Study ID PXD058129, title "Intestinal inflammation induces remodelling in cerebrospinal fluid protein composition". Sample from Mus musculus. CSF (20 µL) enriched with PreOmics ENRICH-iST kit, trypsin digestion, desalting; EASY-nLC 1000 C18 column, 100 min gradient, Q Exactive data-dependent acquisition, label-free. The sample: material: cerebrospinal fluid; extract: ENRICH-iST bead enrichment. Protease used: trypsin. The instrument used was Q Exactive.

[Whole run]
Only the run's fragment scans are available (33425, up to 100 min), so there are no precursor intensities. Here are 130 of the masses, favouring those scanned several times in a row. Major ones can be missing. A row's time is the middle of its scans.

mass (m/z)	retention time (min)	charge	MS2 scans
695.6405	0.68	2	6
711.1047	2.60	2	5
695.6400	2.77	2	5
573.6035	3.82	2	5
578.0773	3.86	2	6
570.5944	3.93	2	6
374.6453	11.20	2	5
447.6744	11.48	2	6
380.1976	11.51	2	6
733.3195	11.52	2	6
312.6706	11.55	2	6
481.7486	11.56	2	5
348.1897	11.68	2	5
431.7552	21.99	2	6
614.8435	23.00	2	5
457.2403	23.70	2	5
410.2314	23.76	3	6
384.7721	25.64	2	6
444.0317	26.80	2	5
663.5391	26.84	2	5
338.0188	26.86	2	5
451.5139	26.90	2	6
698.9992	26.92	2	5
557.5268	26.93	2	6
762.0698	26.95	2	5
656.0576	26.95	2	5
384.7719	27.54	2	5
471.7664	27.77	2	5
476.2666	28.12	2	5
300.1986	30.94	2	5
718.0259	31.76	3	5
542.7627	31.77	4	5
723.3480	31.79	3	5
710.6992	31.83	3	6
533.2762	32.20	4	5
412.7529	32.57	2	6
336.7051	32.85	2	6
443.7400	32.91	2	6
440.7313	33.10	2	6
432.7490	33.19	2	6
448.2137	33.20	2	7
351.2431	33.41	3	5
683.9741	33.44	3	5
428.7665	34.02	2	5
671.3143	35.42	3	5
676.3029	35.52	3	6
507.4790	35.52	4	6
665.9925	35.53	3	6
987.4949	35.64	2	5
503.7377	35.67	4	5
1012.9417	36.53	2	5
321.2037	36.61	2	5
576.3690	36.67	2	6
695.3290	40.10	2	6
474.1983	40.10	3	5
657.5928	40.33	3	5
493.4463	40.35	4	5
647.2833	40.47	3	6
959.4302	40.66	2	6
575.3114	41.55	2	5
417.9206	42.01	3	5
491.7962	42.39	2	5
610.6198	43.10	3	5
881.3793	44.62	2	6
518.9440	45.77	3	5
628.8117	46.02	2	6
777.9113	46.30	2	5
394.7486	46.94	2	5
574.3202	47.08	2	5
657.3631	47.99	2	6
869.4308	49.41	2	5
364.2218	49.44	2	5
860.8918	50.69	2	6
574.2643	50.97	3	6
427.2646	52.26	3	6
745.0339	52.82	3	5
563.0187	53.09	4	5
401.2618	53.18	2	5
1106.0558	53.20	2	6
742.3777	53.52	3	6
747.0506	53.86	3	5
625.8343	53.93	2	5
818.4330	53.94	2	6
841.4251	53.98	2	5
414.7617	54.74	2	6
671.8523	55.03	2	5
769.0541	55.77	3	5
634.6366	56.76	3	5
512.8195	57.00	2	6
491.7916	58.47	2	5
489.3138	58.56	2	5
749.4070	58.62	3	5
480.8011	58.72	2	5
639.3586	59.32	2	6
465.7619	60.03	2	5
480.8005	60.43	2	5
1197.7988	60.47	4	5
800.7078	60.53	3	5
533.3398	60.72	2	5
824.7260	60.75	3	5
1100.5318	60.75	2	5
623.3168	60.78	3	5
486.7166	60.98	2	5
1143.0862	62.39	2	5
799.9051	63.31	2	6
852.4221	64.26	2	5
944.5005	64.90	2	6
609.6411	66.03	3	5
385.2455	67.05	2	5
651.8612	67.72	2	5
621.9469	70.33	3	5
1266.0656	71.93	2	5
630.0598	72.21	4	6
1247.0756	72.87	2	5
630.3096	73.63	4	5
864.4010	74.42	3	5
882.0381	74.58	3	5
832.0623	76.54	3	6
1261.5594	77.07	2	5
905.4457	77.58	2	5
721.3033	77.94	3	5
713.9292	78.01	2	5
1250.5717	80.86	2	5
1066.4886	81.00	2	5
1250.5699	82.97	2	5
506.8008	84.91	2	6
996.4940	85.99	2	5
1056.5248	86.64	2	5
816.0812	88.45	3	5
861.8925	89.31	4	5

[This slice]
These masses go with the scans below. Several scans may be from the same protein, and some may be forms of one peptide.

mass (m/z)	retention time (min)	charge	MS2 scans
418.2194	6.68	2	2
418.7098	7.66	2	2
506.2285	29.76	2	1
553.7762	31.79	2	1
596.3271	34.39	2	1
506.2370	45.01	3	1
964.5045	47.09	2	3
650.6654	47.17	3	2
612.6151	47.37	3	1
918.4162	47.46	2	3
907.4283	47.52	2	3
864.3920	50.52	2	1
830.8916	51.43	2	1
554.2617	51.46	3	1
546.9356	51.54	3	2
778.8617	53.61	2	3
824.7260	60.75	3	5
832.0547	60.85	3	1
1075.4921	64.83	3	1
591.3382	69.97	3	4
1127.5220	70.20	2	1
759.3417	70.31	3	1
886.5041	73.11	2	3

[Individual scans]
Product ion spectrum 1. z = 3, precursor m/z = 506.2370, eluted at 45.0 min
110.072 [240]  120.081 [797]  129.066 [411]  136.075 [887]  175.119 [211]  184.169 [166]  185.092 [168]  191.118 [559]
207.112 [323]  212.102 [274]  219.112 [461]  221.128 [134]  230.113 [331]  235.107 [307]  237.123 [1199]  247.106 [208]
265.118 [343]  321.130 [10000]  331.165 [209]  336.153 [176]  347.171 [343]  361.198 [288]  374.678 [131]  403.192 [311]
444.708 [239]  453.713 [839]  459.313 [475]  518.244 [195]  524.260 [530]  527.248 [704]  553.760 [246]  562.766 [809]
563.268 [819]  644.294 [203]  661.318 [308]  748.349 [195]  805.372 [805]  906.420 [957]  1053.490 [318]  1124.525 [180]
Ions assigned: 175.119 y1 +R, 361.198 y2 +W, 524.260 y3 +Y, 661.318 y4 +H, 331.165 y4^2, 748.349 y5 +S, 374.678 y5^2, 805.372 y6 +G, 403.192 y6^2, 906.420 y7 +T, 453.713 y7^2, 1053.490 y8 +F, 527.248 y8^2, 1124.525 y9 +A, 562.766 y9^2, 644.294 y10^2 +Y, 129.066 b2 +GA, 230.113 b3 +T, 444.708 y7-H2O^2, 518.244 y8-H2O^2, 553.760 y9-H2O^2, 212.102 b3-H2O, 191.118 internal AF-CO, 207.112 internal YA-CO, 219.112 internal AF, 235.107 internal YA, 237.123 internal TY-CO, 247.106 internal TY-H2O, 265.118 internal TY, 336.153 internal ATY, 110.072 Imm-H, 120.081 Imm-F, 136.075 Imm-Y, 563.268 y9^2 13C
Candidates, best first: {"GATYAFTGSHYWR": "secure, 99%"}
Source protein: Hemopexin (Hpx, Q91X72)

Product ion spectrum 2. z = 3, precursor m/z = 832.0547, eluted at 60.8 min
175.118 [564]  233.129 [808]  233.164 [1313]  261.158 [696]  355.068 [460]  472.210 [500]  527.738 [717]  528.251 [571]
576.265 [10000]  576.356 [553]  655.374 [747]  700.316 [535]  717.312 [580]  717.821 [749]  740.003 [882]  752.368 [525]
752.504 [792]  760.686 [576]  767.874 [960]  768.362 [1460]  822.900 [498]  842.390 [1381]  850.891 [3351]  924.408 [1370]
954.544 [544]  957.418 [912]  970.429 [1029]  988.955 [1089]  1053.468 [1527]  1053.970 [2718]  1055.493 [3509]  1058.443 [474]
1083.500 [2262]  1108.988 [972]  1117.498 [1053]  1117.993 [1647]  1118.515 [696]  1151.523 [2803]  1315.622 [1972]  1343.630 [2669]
Ions assigned: 175.118 y1 +R, 472.210 y3 +C(+57.02)H, 700.316 y5 +VE, 842.390 y7 +AA, 957.418 y8 +D, 527.738 y9^2 +P, 1151.523 y10 +P, 576.265 y10^2, 988.955 y17^2, 1053.468 y18^2 +E, 1117.498 y19^2 +Q, 261.158 b2 +LF, 970.429 b8, 1083.500 b9 +I, 1343.630 b11 +PY, 1108.988 y19-NH3^2, 233.164 a2, 1315.622 a11, 1053.970 y18^2 13C, 1117.993 y19^2 13C
Candidates, best first: {"LFQEEFPGIPYPPDAAVEC(+57.02)HR plus a sodium ion in place of a proton (+21.982 Da), site not determined": "probable, 90%"}
Source protein: Hemopexin (Hpx, Q91X72)

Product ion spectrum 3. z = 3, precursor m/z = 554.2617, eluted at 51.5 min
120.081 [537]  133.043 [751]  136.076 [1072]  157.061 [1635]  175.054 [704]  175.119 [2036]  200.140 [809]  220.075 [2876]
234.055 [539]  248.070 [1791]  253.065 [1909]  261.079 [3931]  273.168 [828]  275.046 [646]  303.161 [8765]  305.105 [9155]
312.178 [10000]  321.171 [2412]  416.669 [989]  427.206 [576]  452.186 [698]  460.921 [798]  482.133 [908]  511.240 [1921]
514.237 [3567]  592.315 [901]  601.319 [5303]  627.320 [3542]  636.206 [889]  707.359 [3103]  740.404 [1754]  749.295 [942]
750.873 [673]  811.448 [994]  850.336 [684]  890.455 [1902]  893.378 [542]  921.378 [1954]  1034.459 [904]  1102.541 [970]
Ions assigned: 175.119 y1 +R, 312.178 y2 +H, 427.206 y3 +D, 514.237 y4 +S, 627.320 y5 +L, 740.404 y6 +L, 811.448 y7 +A, 707.359 y13^2, 750.873 y14^2 +S, 248.070 b2 +C(+57.02)S, 482.133 b4 +PD(+21.98), 636.206 b6 +PG, 749.295 b7 +L, 850.336 b8 +T, 921.378 b9 +A, 1034.459 b10 +L, 133.043 a1, 220.075 a2, 893.378 a9
Candidates, best first: {"C(+57.02)SPDPGLTALLSDHR + a sodium ion in place of a proton (+21.982 Da) (site open)": "probable, 90%"}
Source protein: Hemopexin (Hpx, Q91X72)

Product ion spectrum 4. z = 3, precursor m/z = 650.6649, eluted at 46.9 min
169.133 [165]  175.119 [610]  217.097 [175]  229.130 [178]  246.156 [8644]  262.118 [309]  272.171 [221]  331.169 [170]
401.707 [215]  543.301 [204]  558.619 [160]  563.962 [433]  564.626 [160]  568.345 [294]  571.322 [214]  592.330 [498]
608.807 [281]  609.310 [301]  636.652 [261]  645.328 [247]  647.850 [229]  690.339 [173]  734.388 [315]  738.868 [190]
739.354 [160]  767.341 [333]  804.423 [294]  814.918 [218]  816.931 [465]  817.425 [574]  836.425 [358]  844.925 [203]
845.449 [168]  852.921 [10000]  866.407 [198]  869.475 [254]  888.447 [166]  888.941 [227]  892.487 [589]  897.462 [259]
Ions assigned: 175.119 y1 +R, 246.156 y2 +A, 571.322 y5 +PLD, 734.388 y6 +Y, 592.330 y10^2, 844.925 y15^2, 262.118 b2 +FN, 767.341 b7, 866.407 b8 +V, 608.807 b11^2 +PPR, 690.339 b12^2 +Y, 738.868 b13^2 +P, 852.921 b15^2 +LD, 888.447 b16^2 +A, 229.130 y2-NH3, 836.425 y15-NH3^2, 609.310 b11^2 13C, 888.941 b16^2 13C
Candidates, best first: {"FNPVTGEVPPRYPLDAR with a sodium ion in place of a proton (+21.982 Da); the site is not settled": "probable, 90%"}
Source protein: Hemopexin (Hpx, Q91X72)

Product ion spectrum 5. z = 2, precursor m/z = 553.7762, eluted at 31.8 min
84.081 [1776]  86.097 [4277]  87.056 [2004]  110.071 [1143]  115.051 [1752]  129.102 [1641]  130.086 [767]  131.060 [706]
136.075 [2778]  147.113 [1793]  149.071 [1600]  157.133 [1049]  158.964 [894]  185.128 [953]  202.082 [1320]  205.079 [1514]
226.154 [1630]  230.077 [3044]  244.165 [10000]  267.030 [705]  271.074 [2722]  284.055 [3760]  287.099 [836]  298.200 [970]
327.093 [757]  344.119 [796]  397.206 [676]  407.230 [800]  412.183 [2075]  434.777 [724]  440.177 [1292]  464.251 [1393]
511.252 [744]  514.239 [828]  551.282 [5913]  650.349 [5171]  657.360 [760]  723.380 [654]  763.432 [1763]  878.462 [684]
Ions assigned: 147.113 y1 +K, 244.165 y2 +P, 407.230 y3 +Y, 464.251 y4 +G, 551.282 y5 +S, 650.349 y6 +V, 763.432 y7 +L, 115.051 b2 +GG, 230.077 b3 +N(+0.98), 344.119 b4 +N, 129.102 y1-H2O, 130.086 y1-NH3, 226.154 y2-H2O, 327.093 b4-NH3, 440.177 b5-NH3, 87.056 a2, 202.082 a3, 287.099 internal GN(+0.98)N, 84.081 Imm-K-NH3, 86.097 Imm-L/I, 136.075 Imm-Y
Candidates, best first: {"GGN(+0.98)NLVSGYPK": "favoured, 75%", "GGNN(+0.98)LVSGYPK": "outside chance, 20%"}
The doubt is over which residue is modified.
Source protein: Hemopexin (Hpx, Q91X72)

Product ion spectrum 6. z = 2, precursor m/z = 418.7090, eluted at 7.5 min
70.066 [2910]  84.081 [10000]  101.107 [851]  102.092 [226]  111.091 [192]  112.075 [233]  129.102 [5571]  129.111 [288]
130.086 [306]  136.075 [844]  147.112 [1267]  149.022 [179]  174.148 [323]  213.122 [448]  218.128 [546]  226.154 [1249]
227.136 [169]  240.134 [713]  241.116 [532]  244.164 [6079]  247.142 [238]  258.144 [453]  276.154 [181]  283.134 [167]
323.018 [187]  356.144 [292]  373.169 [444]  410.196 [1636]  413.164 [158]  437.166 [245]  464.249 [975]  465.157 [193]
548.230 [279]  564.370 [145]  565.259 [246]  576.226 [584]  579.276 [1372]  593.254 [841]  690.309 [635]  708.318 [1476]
Ions assigned: 147.112 y1 +K, 244.164 y2 +P, 464.249 y4 +GY, 579.276 y5 +N(+0.98), 708.318 y6 +E, 258.144 b2 +KE, 373.169 b3 +N(+0.98), 593.254 b5 +GY, 690.309 b6 +P, 129.102 y1-H2O, 130.086 y1-NH3, 226.154 y2-H2O, 227.136 y2-NH3, 240.134 b2-H2O, 241.116 b2-NH3, 356.144 b3-NH3, 413.164 b4-NH3, 576.226 b5-NH3, 101.107 a1, 565.259 a5, 410.196 parent-NH3^2, 465.157 internal EN(+0.98)GY, 70.066 Imm-P, 84.081 Imm-K-NH3, 136.075 Imm-Y
Candidates, best first: {"KEN(+0.98)GYPK": "secure, 99%"}
Source protein: Hemopexin (Hpx, Q91X72)

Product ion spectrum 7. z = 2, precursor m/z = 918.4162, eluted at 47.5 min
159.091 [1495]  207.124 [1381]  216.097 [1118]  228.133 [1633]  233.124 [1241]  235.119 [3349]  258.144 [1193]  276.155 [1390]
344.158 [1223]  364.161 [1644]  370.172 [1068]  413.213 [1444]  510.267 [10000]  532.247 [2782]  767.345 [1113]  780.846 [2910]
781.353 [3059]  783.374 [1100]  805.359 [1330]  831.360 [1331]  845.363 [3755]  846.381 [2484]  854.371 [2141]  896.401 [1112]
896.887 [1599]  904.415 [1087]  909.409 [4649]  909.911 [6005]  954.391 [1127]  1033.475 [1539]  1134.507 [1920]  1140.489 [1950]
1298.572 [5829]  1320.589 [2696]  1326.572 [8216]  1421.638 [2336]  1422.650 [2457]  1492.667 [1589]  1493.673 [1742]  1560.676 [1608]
Ions assigned: 276.155 y2 +EK, 413.213 y3 +H, 510.267 y4 +P, 783.374 y6 +SW, 1033.475 y8 +E(+21.98)V, 1134.507 y9 +T, 1320.589 y10 +W, 1421.638 y11 +T, 1492.667 y12 +A, 846.381 y14^2 +AQ, 216.097 b3 +SGA, 344.158 b4 +Q, 954.391 b9, 1140.489 b11 +VS, 1326.572 b12 +W, 1560.676 b14 +PH, 780.846 b14^2, 845.363 b15^2 +E, 258.144 y2-H2O, 1298.572 a12, 909.409 parent-H2O^2, 909.911 parent-NH3^2, 207.124 internal PH-CO, 235.119 internal PH, 364.161 internal PHE, 159.091 Imm-W, 781.353 b14^2 13C, 1422.650 y11 13C, 1493.673 y12 13C
Candidates, best first: {"SGAQATWTEVSWPHEK + a sodium ion in place of a proton (+21.982 Da) (site open)": "probable, 90%"}
Source protein: Hemopexin (Hpx, Q91X72)

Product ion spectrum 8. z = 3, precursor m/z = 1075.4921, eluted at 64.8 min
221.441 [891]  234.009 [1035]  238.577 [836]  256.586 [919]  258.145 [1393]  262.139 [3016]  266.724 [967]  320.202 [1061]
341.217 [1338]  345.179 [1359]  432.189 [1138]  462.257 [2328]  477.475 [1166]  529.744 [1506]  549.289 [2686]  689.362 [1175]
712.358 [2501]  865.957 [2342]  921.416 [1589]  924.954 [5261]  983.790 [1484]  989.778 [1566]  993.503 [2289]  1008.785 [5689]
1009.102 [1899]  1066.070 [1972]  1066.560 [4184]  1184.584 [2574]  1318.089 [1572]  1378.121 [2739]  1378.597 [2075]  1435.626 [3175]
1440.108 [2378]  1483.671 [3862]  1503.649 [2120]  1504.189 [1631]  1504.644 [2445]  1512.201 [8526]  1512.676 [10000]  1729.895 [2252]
Ions assigned: 262.139 y2 +DK, 462.257 y4 +SI, 549.289 y5 +S, 712.358 y6 +Y, 1378.597 y25^2, 1435.626 y26^2 +N, 989.778 y27^3 +P, 1512.676 y28^2 +G, 1008.785 y28^3, 258.145 b3 +SLG, 1503.649 y28-H2O^2, 1504.189 y28-NH3^2, 345.179 internal GSSL
Candidates, best first: {"SLGPNTCSSNGSSLYFIHGPNLYCYSSIDK": "probable, 90%"}
Source protein: Hemopexin (Hpx, Q91X72)

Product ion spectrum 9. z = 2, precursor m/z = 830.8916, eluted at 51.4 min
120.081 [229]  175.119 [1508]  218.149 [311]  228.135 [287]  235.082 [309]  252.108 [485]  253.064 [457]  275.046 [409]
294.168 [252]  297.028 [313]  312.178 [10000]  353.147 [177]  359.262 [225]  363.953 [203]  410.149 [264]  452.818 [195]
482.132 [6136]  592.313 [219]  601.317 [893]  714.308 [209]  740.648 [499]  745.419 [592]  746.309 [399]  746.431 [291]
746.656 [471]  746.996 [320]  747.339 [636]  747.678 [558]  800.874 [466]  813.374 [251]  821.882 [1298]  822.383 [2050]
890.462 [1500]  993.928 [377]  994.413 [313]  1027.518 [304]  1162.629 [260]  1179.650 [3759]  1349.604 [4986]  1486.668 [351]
Ions assigned: none made
Candidates, best first: not identified

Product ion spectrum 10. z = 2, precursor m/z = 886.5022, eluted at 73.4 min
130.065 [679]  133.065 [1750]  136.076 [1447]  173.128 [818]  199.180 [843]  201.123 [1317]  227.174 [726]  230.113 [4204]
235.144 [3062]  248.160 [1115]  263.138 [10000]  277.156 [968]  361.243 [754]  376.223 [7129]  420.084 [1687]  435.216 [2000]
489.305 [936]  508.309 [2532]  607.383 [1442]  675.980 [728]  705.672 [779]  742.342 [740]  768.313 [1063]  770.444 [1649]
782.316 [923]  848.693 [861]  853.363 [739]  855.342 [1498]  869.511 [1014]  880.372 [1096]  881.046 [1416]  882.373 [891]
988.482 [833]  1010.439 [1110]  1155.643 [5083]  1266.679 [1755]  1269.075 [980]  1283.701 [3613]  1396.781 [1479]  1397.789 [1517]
Ions assigned: 248.160 y2 +TK, 361.243 y3 +L, 508.309 y4 +F, 607.383 y5 +V, 770.444 y6 +Y, 869.511 y7 +V, 1155.643 y10 +GTQ, 1283.701 y11 +Q, 1396.781 y12 +I, 263.138 b2 +VY, 376.223 b3 +L, 489.305 b4 +I, 1266.679 y11-NH3, 235.144 a2, 199.180 internal LI-CO, 227.174 internal LI, 230.113 internal TQ, 277.156 internal YL, 136.076 Imm-Y, 1397.789 y12 13C
Candidates, best first: {"VYLIQGTQVYVFLTK": "secure, 99%"}
Source protein: Hemopexin (Hpx, Q91X72)

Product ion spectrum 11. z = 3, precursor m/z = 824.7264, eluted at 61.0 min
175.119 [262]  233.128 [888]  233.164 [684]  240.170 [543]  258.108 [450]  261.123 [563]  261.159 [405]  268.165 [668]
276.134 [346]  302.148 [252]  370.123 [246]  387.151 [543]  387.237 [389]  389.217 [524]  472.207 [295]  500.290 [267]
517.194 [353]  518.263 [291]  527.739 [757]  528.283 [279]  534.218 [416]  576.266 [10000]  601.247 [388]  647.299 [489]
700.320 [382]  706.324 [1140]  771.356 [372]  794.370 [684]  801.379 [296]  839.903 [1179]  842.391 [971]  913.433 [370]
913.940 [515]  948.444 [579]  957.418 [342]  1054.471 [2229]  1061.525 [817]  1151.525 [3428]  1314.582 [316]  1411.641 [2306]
Relative to scan 2, this peptide measures about 21.98 Da lighter. Shared peaks include scan 2's y1, y3, y5, y7, y8, y9^2, y10 and y10^2. Shifted by that mass: scan 2's b8 to 948.444, b9 to 1061.525.
Ions assigned: 175.119 y1 +R, 472.207 y3 +C(+57.02)H, 601.247 y4 +E, 700.320 y5 +V, 771.356 y6 +A, 842.391 y7 +A, 957.418 y8 +D, 1054.471 y9 +P, 527.739 y9^2, 1151.525 y10 +P, 576.266 y10^2, 1314.582 y11 +Y, 1411.641 y12 +P, 706.324 y12^2, 839.903 y15^2 +PGI, 913.433 y16^2 +F, 261.159 b2 +LF, 389.217 b3 +Q, 518.263 b4 +E, 647.299 b5 +E, 794.370 b6 +F, 948.444 b8 +PG, 1061.525 b9 +I, 233.164 a2, 233.128 internal PY-CO, 258.108 internal QE, 261.123 internal PY, 268.165 internal PGI, 276.134 internal FQ, 302.148 internal FPG, 387.151 internal QEE, 528.283 internal PGIPY, 534.218 internal FQEE, 913.940 y16^2 13C
Candidates, best first: {"LFQEEFPGIPYPPDAAVEC(+57.02)HR": "secure, 99%"}
Source protein: Hemopexin (Hpx, Q91X72)

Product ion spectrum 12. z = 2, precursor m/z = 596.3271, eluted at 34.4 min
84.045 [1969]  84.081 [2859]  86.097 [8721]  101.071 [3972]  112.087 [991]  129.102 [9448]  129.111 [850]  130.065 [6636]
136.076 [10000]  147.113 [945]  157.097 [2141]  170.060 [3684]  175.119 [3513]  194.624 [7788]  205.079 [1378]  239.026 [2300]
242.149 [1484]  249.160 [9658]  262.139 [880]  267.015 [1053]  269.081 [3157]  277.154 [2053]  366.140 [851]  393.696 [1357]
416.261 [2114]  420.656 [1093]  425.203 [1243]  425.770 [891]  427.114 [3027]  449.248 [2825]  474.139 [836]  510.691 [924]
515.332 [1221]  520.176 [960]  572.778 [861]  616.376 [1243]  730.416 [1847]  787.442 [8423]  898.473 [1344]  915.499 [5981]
Ions assigned: 175.119 y1 +R, 416.261 y3 +QL, 515.332 y4 +V, 616.376 y5 +T, 730.416 y6 +N, 787.442 y7 +G, 915.499 y8 +Q, 277.154 b2 +YL, 898.473 y8-NH3, 449.248 y8-H2O^2, 249.160 a2, 242.149 internal LQ, 84.045 Imm-Q-NH3, 86.097 Imm-L/I, 101.071 Imm-Q, 112.087 Imm-R-NH3, 136.076 Imm-Y
Candidates, best first: {"YLQGNTVQLR": "secure, 99%"}
Source protein: Vasorin (Vasn, Q9CZT5)

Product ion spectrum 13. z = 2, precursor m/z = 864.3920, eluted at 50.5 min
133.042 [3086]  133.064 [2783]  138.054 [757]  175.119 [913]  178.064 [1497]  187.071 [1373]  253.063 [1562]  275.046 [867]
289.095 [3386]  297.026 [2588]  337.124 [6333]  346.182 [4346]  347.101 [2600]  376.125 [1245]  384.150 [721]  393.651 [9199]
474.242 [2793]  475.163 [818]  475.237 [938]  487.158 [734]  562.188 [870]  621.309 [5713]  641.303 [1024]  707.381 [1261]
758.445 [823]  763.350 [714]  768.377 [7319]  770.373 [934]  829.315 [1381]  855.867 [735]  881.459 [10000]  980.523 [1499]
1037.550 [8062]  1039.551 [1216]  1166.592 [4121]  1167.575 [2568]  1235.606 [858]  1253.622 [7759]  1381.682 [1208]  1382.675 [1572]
Ions assigned: 175.119 y1 +R, 346.182 y3 +GN, 474.242 y4 +Q, 621.309 y5 +F, 768.377 y6 +F, 881.459 y7 +L, 980.523 y8 +V, 1037.550 y9 +G, 1166.592 y10 +E, 1253.622 y11 +S, 1381.682 y12 +Q, 187.071 b2 +GE, 347.101 b3 +C(+57.02), 475.163 b4 +Q, 562.188 b5 +S, 1235.606 y11-H2O, 829.315 b8-H2O, 289.095 internal C(+57.02)Q, 376.125 internal C(+57.02)QS, 133.042 Imm-C(cam), 1382.675 y12 13C
Candidates, best first: {"GEC(+57.02)QSEGVLFFQGNR": "secure, 99%"}
Source protein: Hemopexin (Hpx, Q91X72)

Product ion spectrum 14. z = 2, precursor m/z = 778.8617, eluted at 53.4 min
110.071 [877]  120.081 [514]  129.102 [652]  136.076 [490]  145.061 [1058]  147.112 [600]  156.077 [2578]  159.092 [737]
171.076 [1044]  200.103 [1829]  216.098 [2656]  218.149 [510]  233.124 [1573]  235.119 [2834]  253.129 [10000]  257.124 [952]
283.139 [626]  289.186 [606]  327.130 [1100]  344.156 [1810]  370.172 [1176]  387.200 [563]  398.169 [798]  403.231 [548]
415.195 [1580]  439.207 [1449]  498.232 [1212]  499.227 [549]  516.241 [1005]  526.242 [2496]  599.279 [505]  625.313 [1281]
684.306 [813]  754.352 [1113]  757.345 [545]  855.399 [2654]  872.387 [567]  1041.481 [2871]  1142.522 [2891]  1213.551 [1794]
Against scan 7, this peptide measures about 279.11 Da lighter. Shared peaks include scan 7's b3 and b4. Moved by the same mass: that scan's y8 to 754.352 (y6 here), y9 to 855.399 (y7 here), y10 to 1041.481 (y8 here), y11 to 1142.522 (y9 here).
Ions assigned: 156.077 y1 +H, 253.129 y2 +P, 439.207 y3 +W, 526.242 y4 +S, 625.313 y5 +V, 754.352 y6 +E, 855.399 y7 +T, 1041.481 y8 +W, 1142.522 y9 +T, 145.061 b2 +SG, 216.098 b3 +A, 344.156 b4 +Q, 415.195 b5 +A, 516.241 b6 +T, 235.119 y2-H2O, 327.130 b4-NH3, 398.169 b5-NH3, 498.232 b6-H2O, 684.306 b7-H2O, 387.200 a5, 200.103 internal AQ, 257.124 internal GAQ, 110.071 Imm-H, 159.092 Imm-W
Candidates, best first: {"SGAQATWTEVSWPH": "secure, 99%"}
Source protein: Hemopexin (Hpx, Q91X72)

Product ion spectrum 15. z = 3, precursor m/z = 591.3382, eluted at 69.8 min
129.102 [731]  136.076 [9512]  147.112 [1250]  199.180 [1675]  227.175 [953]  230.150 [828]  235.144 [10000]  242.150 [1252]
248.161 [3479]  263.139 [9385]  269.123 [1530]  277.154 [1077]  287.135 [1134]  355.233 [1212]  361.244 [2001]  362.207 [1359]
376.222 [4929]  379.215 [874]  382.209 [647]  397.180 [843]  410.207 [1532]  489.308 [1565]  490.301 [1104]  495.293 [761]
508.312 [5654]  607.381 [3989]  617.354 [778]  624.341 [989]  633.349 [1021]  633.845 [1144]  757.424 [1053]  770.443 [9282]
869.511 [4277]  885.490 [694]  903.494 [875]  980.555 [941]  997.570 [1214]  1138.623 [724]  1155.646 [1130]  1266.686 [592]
The same neutral mass as scan 10, in a different charge state, but 4 min earlier. The peaks in common include that scan's b4, y2, y3, y4, y5, y6, y7 and y10.
Ions assigned: 147.112 y1 +K, 248.161 y2 +T, 361.244 y3 +L, 508.312 y4 +F, 607.381 y5 +V, 770.443 y6 +Y, 869.511 y7 +V, 997.570 y8 +Q, 1155.646 y10 +GT, 263.139 b2 +VY, 376.222 b3 +L, 489.308 b4 +I, 903.494 b8, 129.102 y1-H2O, 230.150 y2-H2O, 490.301 y4-H2O, 1138.623 y10-NH3, 633.349 y11-H2O^2, 633.845 y11-NH3^2, 757.424 b7-H2O, 885.490 b8-H2O, 235.144 a2, 199.180 internal LI-CO, 227.175 internal LI, 242.150 internal IQ, 269.123 internal QGT-H2O, 277.154 internal YL, 287.135 internal QGT, 355.233 internal LIQ, 362.207 internal VYV, 410.207 internal YVF, 136.076 Imm-Y
Candidates, best first: {"VYLIQGTQVYVFLTK": "secure, 99%"}
Source protein: Hemopexin (Hpx, Q91X72)

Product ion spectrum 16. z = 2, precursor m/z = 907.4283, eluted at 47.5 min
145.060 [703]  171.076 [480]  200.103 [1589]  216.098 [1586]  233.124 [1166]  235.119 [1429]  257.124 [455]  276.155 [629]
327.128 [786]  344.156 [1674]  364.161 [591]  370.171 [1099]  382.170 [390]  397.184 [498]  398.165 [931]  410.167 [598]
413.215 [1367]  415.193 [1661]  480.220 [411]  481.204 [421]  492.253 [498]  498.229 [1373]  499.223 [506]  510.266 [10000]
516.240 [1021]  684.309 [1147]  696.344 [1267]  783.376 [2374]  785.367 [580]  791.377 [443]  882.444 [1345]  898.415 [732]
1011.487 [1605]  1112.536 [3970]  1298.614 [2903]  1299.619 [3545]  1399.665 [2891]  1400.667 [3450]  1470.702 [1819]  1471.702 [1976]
Relative to scan 7, the neutral mass is about 21.98 Da lighter. The peaks in common include scan 7's b3, b4, y2, y3, y4 and y6. Shifted by that mass: that scan's y8 to 1011.487, y9 to 1112.536, y10 to 1298.614, y11 to 1399.665, y12 to 1470.702.
Ions assigned: 276.155 y2 +EK, 413.215 y3 +H, 510.266 y4 +P, 696.344 y5 +W, 783.376 y6 +S, 882.444 y7 +V, 1011.487 y8 +E, 1112.536 y9 +T, 1298.614 y10 +W, 1399.665 y11 +T, 1470.702 y12 +A, 145.060 b2 +SG, 216.098 b3 +A, 344.156 b4 +Q, 415.193 b5 +A, 516.240 b6 +T, 492.253 y4-H2O, 791.377 y13-NH3^2, 327.128 b4-NH3, 397.184 b5-H2O, 398.165 b5-NH3, 498.229 b6-H2O, 684.309 b7-H2O, 898.415 parent-H2O^2, 200.103 internal AQ, 235.119 internal PH, 257.124 internal GAQ, 364.161 internal PHE, 1299.619 y10 13C, 1400.667 y11 13C, 1471.702 y12 13C
Candidates, best first: {"SGAQATWTEVSWPHEK": "secure, 99%"}
Source protein: Hemopexin (Hpx, Q91X72)

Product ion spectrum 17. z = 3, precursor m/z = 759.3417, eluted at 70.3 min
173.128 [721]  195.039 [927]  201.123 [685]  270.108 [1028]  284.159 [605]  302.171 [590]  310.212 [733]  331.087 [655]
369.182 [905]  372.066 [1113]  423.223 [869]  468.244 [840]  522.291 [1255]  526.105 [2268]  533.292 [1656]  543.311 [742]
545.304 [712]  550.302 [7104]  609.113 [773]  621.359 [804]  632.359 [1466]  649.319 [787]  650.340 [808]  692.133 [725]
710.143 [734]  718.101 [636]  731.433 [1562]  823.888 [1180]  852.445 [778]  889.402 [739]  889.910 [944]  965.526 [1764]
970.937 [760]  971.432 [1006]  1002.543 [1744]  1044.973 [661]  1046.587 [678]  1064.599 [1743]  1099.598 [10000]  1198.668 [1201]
Ions assigned: 423.223 y3 +EFK, 649.319 y5 +PE, 823.888 y14^2, 889.402 y15^2 +M, 970.937 y16^2 +Y, 889.910 y15^2 13C, 971.432 y16^2 13C
Candidates, best first: {"TSFYMGLNQFSDLTPEEFK + a sodium ion in place of a proton (+21.982 Da) (site open)": "uncertain, 40%", "something else": "uncertain, 60%"}
Source protein: Protein CTLA-2-alpha (Ctla2a, P12399), if the peptide is right

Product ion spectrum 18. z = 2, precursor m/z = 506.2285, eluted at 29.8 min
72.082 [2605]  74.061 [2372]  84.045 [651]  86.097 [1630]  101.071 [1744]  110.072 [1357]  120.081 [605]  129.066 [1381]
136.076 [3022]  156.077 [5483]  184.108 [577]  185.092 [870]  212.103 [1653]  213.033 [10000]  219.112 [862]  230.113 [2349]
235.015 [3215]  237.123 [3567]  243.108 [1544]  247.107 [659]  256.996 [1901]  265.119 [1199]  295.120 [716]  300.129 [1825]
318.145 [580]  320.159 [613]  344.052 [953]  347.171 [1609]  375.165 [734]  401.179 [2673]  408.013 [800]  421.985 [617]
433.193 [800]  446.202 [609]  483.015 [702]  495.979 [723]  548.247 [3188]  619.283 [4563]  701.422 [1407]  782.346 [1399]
Against scan 1, the neutral mass is about 505.25 Da lighter. Shared peaks include that scan's b2 and b3. Shifted by that mass: that scan's y4 to 156.077 (y1 here), y5 to 243.108 (y2 here), y6 to 300.129 (y3 here), y7 to 401.179 (y4 here), y8 to 548.247 (y5 here).
Ions assigned: 156.077 y1 +H, 243.108 y2 +S, 300.129 y3 +G, 401.179 y4 +T, 548.247 y5 +F, 619.283 y6 +A, 782.346 y7 +Y, 129.066 b2 +GA, 230.113 b3 +T, 433.193 y8-H2O^2, 212.103 b3-H2O, 375.165 b4-H2O, 446.202 b5-H2O, 101.071 a2, 219.112 internal AF, 237.123 internal TY-CO, 247.107 internal TY-H2O, 265.119 internal TY, 320.159 internal AFT, 74.061 Imm-T, 110.072 Imm-H, 120.081 Imm-F, 136.076 Imm-Y
Candidates, best first: {"GATYAFTGSH": "secure, 99%"}
Source protein: Hemopexin (Hpx, Q91X72)

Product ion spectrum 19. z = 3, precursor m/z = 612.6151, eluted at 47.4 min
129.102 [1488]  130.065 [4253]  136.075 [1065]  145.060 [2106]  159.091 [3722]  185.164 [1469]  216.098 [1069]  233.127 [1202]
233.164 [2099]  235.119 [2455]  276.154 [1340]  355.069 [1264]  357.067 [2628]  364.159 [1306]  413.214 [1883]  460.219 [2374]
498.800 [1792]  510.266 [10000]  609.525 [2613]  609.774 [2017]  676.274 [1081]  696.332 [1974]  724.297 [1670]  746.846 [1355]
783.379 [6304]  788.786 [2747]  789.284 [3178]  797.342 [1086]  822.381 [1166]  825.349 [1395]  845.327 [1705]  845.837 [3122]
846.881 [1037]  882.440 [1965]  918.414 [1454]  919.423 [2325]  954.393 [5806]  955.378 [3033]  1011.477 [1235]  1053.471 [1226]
The same neutral mass and time as scan 7, whose b3, b9, y2, y3, y4 and y6 are here too. So it is probably the same peptide, though this scan can't settle it alone.
Ions assigned: none made
Candidates, best first: unassigned

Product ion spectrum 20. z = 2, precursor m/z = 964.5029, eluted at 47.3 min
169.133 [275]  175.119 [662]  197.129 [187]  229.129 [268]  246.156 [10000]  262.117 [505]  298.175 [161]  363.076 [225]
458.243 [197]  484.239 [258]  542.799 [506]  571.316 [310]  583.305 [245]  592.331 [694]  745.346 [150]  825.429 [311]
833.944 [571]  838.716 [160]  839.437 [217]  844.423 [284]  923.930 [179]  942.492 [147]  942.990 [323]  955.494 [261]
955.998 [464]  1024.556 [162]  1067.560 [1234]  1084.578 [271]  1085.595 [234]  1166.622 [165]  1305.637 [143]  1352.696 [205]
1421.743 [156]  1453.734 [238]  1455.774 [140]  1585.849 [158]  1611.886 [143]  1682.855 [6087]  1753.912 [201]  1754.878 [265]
Relative to scan 4, this peptide measures about 21.98 Da lighter. Recurring here: that scan's b2, y1, y2, y5 and y10^2. Shifted by that mass, divided by the ion's charge: scan 4's b7 to 745.346, b8 to 844.423, y15^2 to 833.944.
Ions assigned: 175.119 y1 +R, 246.156 y2 +A, 571.316 y5 +PLD, 1084.578 y9, 542.799 y9^2, 592.331 y10^2 +V, 833.944 y15^2, 262.117 b2 +FN, 458.243 b4 +PV, 745.346 b7 +TGE, 844.423 b8 +V, 1682.855 b15, 1753.912 b16 +A, 229.129 y2-NH3, 1067.560 y9-NH3, 1166.622 y10-NH3, 1352.696 y12-NH3, 1453.734 y13-NH3, 825.429 y15-NH3^2, 955.494 parent-H2O^2, 955.998 parent-NH3^2, 169.133 internal PV-CO, 197.129 internal PV, 298.175 internal PVT, 484.239 internal PVTGE, 583.305 internal PVTGEV
Candidates, best first: {"FNPVTGEVPPRYPLDAR": "probable, 90%"}
Source protein: Hemopexin (Hpx, Q91X72)

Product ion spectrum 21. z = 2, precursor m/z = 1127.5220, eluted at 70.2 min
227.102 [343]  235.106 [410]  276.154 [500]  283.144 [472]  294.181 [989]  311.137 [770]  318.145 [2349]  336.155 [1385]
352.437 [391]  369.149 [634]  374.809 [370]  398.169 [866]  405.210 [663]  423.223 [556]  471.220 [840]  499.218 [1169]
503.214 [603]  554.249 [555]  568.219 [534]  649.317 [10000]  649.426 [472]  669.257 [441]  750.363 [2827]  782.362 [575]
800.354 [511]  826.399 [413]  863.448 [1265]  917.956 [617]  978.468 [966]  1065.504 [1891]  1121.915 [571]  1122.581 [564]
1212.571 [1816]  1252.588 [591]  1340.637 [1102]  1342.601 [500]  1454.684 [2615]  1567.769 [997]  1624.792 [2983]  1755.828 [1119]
Ions assigned: 294.181 y2 +FK, 423.223 y3 +E, 649.317 y5 +PE, 750.363 y6 +T, 863.448 y7 +L, 978.468 y8 +D, 1065.504 y9 +S, 1212.571 y10 +F, 1340.637 y11 +Q, 1454.684 y12 +N, 1567.769 y13 +L, 1624.792 y14 +G, 1755.828 y15 +M, 336.155 b3 +TSF, 499.218 b4 +Y, 800.354 b7 +MGL, 405.210 y3-H2O, 318.145 b3-H2O, 669.257 b6-H2O, 782.362 b7-H2O, 471.220 a4, 227.102 internal PE, 235.106 internal SF, 283.144 internal FY-CO, 311.137 internal FY, 398.169 internal SFY, 503.214 internal PEEF
Candidates, best first: {"TSFYMGLNQFSDLTPEEFK": "secure, 99%"}
Source protein: Protein CTLA-2-alpha (Ctla2a, P12399)

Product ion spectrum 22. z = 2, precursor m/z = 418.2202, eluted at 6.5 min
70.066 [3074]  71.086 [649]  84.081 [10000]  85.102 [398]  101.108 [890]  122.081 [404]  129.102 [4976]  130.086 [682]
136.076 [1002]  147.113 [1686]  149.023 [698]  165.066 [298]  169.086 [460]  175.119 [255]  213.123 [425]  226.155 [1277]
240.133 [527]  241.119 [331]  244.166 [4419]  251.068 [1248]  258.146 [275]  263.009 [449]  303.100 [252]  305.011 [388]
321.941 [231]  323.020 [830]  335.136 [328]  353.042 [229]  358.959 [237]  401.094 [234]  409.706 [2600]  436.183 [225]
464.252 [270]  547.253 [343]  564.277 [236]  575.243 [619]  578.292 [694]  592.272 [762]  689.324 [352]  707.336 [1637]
Against scan 6, this peptide measures about 0.98 Da lighter. Shared peaks include scan 6's b2, y1, y2 and y4. Moved by the same mass: scan 6's b5 to 592.272, b6 to 689.324, y5 to 578.292, y6 to 707.336.
Ions assigned: 147.113 y1 +K, 244.166 y2 +P, 464.252 y4 +GY, 578.292 y5 +N, 707.336 y6 +E, 258.146 b2 +KE, 592.272 b5 +NGY, 689.324 b6 +P, 129.102 y1-H2O, 130.086 y1-NH3, 226.155 y2-H2O, 240.133 b2-H2O, 241.119 b2-NH3, 575.243 b5-NH3, 101.108 a1, 564.277 a5, 409.706 parent-NH3^2, 335.136 internal NGY, 70.066 Imm-P, 84.081 Imm-K-NH3, 136.076 Imm-Y
Candidates, best first: {"KENGYPK": "secure, 99%"}
Source protein: Hemopexin (Hpx, Q91X72)

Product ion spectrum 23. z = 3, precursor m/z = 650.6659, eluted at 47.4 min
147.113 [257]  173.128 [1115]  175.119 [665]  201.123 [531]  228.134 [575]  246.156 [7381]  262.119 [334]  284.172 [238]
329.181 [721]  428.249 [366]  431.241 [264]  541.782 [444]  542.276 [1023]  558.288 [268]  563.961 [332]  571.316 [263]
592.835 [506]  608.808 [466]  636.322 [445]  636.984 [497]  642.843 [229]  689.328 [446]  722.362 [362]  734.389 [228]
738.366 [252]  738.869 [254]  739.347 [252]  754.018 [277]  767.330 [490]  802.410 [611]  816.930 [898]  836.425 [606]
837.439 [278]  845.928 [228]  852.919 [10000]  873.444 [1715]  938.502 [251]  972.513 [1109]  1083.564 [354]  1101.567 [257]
Ions assigned: 175.119 y1 +R, 246.156 y2 +A, 571.316 y5 +PLD, 734.389 y6 +Y, 262.119 b2 +FN, 767.330 b7, 608.808 b11^2, 738.869 b13^2 +YP, 852.919 b15^2 +LD, 738.366 y13-NH3^2, 836.425 y15-NH3^2, 173.128 internal VT-CO, 201.123 internal VT
Candidates, best first: {"FNPVTGEVPPRYPLDAR + a sodium ion in place of a proton (+21.982 Da) (site open)": "uncertain, 40%", "something else": "uncertain, 60%"}
Source protein: Hemopexin (Hpx, Q91X72), if the peptide is right

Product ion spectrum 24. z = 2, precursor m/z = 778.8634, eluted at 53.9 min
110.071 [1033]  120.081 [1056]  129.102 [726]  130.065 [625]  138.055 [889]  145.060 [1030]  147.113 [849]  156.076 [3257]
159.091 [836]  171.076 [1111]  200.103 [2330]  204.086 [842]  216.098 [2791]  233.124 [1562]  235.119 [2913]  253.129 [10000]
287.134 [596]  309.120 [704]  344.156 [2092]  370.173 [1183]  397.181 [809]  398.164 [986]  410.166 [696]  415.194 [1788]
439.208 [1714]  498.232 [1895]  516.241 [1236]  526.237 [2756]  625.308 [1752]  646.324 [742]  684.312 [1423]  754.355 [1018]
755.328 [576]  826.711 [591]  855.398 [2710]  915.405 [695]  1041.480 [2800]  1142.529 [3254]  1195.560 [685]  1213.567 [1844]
The same precursor as scan 14. Recurring here: scan 14's y2, y3, y4, y5, y6, y7, y8 and y9.
Ions assigned: 156.076 y1 +H, 253.129 y2 +P, 439.208 y3 +W, 526.237 y4 +S, 625.308 y5 +V, 754.355 y6 +E, 855.398 y7 +T, 1041.480 y8 +W, 1142.529 y9 +T, 1213.567 y10 +A, 145.060 b2 +SG, 216.098 b3 +A, 344.156 b4 +Q, 415.194 b5 +A, 516.241 b6 +T, 235.119 y2-H2O, 1195.560 y10-H2O, 397.181 b5-H2O, 398.164 b5-NH3, 498.232 b6-H2O, 684.312 b7-H2O, 200.103 internal AQ, 110.071 Imm-H, 159.091 Imm-W
Candidates, best first: {"SGAQATWTEVSWPH": "secure, 99%"}
Source protein: Hemopexin (Hpx, Q91X72)

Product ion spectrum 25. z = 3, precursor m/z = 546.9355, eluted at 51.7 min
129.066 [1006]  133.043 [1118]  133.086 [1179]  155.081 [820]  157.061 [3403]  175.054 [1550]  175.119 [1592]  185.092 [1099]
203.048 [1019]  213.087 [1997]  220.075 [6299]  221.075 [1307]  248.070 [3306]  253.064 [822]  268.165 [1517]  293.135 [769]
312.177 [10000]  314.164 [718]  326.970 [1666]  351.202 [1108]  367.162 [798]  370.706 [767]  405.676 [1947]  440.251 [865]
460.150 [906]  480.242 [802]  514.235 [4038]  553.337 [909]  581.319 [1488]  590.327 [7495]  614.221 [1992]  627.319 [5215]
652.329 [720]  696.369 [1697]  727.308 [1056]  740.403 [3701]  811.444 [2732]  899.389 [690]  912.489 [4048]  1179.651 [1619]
Against scan 3, the neutral mass is about 21.98 Da lighter. Recurring here: that scan's b2, y1, y2, y4, y5, y6 and y7. Moved by the same mass, divided by the ion's charge: scan 3's b4 to 460.150, b6 to 614.221, b7 to 727.308, b9 to 899.389, y13^2 to 696.369.
Ions assigned: 175.119 y1 +R, 312.177 y2 +H, 514.235 y4 +SD, 627.319 y5 +L, 314.164 y5^2, 740.403 y6 +L, 370.706 y6^2, 811.444 y7 +A, 912.489 y8 +T, 1179.651 y11 +PGL, 590.327 y11^2, 696.369 y13^2 +PD, 248.070 b2 +C(+57.02)S, 460.150 b4 +PD, 614.221 b6 +PG, 727.308 b7 +L, 899.389 b9 +TA, 581.319 y11-H2O^2, 133.043 a1, 220.075 a2, 155.081 internal PG, 185.092 internal SP, 213.087 internal PD, 268.165 internal PGL, 367.162 internal PDPG, 440.251 internal PGLTA, 480.242 internal PDPGL, 553.337 internal PGLTAL
Candidates, best first: {"C(+57.02)SPDPGLTALLSDHR": "secure, 99%"}
Source protein: Hemopexin (Hpx, Q91X72)

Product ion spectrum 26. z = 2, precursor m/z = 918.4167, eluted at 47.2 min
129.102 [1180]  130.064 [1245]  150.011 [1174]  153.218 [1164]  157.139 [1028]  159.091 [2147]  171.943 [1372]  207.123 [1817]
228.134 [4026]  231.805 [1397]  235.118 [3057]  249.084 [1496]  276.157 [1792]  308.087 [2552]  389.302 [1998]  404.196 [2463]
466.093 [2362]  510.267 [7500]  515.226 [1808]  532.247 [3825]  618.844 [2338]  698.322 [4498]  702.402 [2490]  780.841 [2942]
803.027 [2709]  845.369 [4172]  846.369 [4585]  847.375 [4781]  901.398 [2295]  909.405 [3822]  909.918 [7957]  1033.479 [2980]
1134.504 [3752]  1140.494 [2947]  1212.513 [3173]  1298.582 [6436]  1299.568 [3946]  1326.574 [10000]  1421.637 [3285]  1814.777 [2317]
Ions assigned: 276.157 y2 +EK, 510.267 y4 +PH, 1033.479 y8, 1134.504 y9 +T, 1421.637 y11 +TW, 1140.494 b11, 1326.574 b12 +W, 780.841 b14^2 +PH, 845.369 b15^2 +E, 129.102 y1-H2O, 1298.582 a12, 909.405 parent-H2O^2, 909.918 parent-NH3^2, 207.123 internal PH-CO, 235.118 internal PH, 159.091 Imm-W
Candidates, best first: {"SGAQATWTEVSWPHEK with a sodium ion in place of a proton (+21.982 Da) (unlocalised)": "uncertain, 40%", "something else": "uncertain, 60%"}
Source protein: Hemopexin (Hpx, Q91X72), if the peptide is right

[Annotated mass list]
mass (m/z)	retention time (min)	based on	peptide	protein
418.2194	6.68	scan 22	KENGYPK	Hpx
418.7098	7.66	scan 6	KEN(+0.98)GYPK	Hpx
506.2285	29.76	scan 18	GATYAFTGSH	Hpx
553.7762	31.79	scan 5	GGN(+0.98)NLVSGYPK (site uncertain)	Hpx
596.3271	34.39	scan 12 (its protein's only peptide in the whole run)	YLQGNTVQLR	Vasn (rests on one peptide)
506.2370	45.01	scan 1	GATYAFTGSHYWR	Hpx
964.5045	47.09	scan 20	FNPVTGEVPPRYPLDAR	Hpx
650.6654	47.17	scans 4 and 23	FNPVTGEVPPRYPLDAR with a sodium ion in place of a proton (+21.982 Da) (unlocalised)	Hpx
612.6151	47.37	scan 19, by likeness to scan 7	SGAQATWTEVSWPHEK plus a sodium ion in place of a proton (+21.982 Da), site not determined	Hpx
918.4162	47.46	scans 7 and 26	SGAQATWTEVSWPHEK with a sodium ion in place of a proton (+21.982 Da) (unlocalised)	Hpx
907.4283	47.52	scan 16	SGAQATWTEVSWPHEK	Hpx
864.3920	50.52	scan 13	GEC(+57.02)QSEGVLFFQGNR	Hpx
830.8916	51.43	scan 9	no label	-
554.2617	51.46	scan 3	C(+57.02)SPDPGLTALLSDHR with a sodium ion in place of a proton (+21.982 Da) (unlocalised)	Hpx
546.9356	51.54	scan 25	C(+57.02)SPDPGLTALLSDHR	Hpx
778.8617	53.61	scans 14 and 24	SGAQATWTEVSWPH	Hpx
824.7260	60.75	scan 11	LFQEEFPGIPYPPDAAVEC(+57.02)HR	Hpx
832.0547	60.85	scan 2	LFQEEFPGIPYPPDAAVEC(+57.02)HR and a sodium ion in place of a proton (+21.982 Da), position not fixed by the fragments	Hpx
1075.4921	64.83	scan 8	SLGPNTCSSNGSSLYFIHGPNLYCYSSIDK	Hpx
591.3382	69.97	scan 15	VYLIQGTQVYVFLTK	Hpx
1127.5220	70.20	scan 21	TSFYMGLNQFSDLTPEEFK	Ctla2a
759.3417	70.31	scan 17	TSFYMGLNQFSDLTPEEFK + a sodium ion in place of a proton (+21.982 Da) (site open) (only a guess)	Ctla2a, if the peptide is right
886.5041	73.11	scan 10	VYLIQGTQVYVFLTK	Hpx

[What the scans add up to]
- Scans 1, 2, 3, 4, 5, 6, 7, 8, 10, 11, 13, 14, 15, 16, 18, 20, 22, 24 and 25: 12 peptides of Hemopexin (Hpx, Q91X72). These scans cover residues 123-165, 208-224, 255-282, 316-341, 385-400 and 410-439 of its 460 residues. Scans 23 and 26 may belong here too.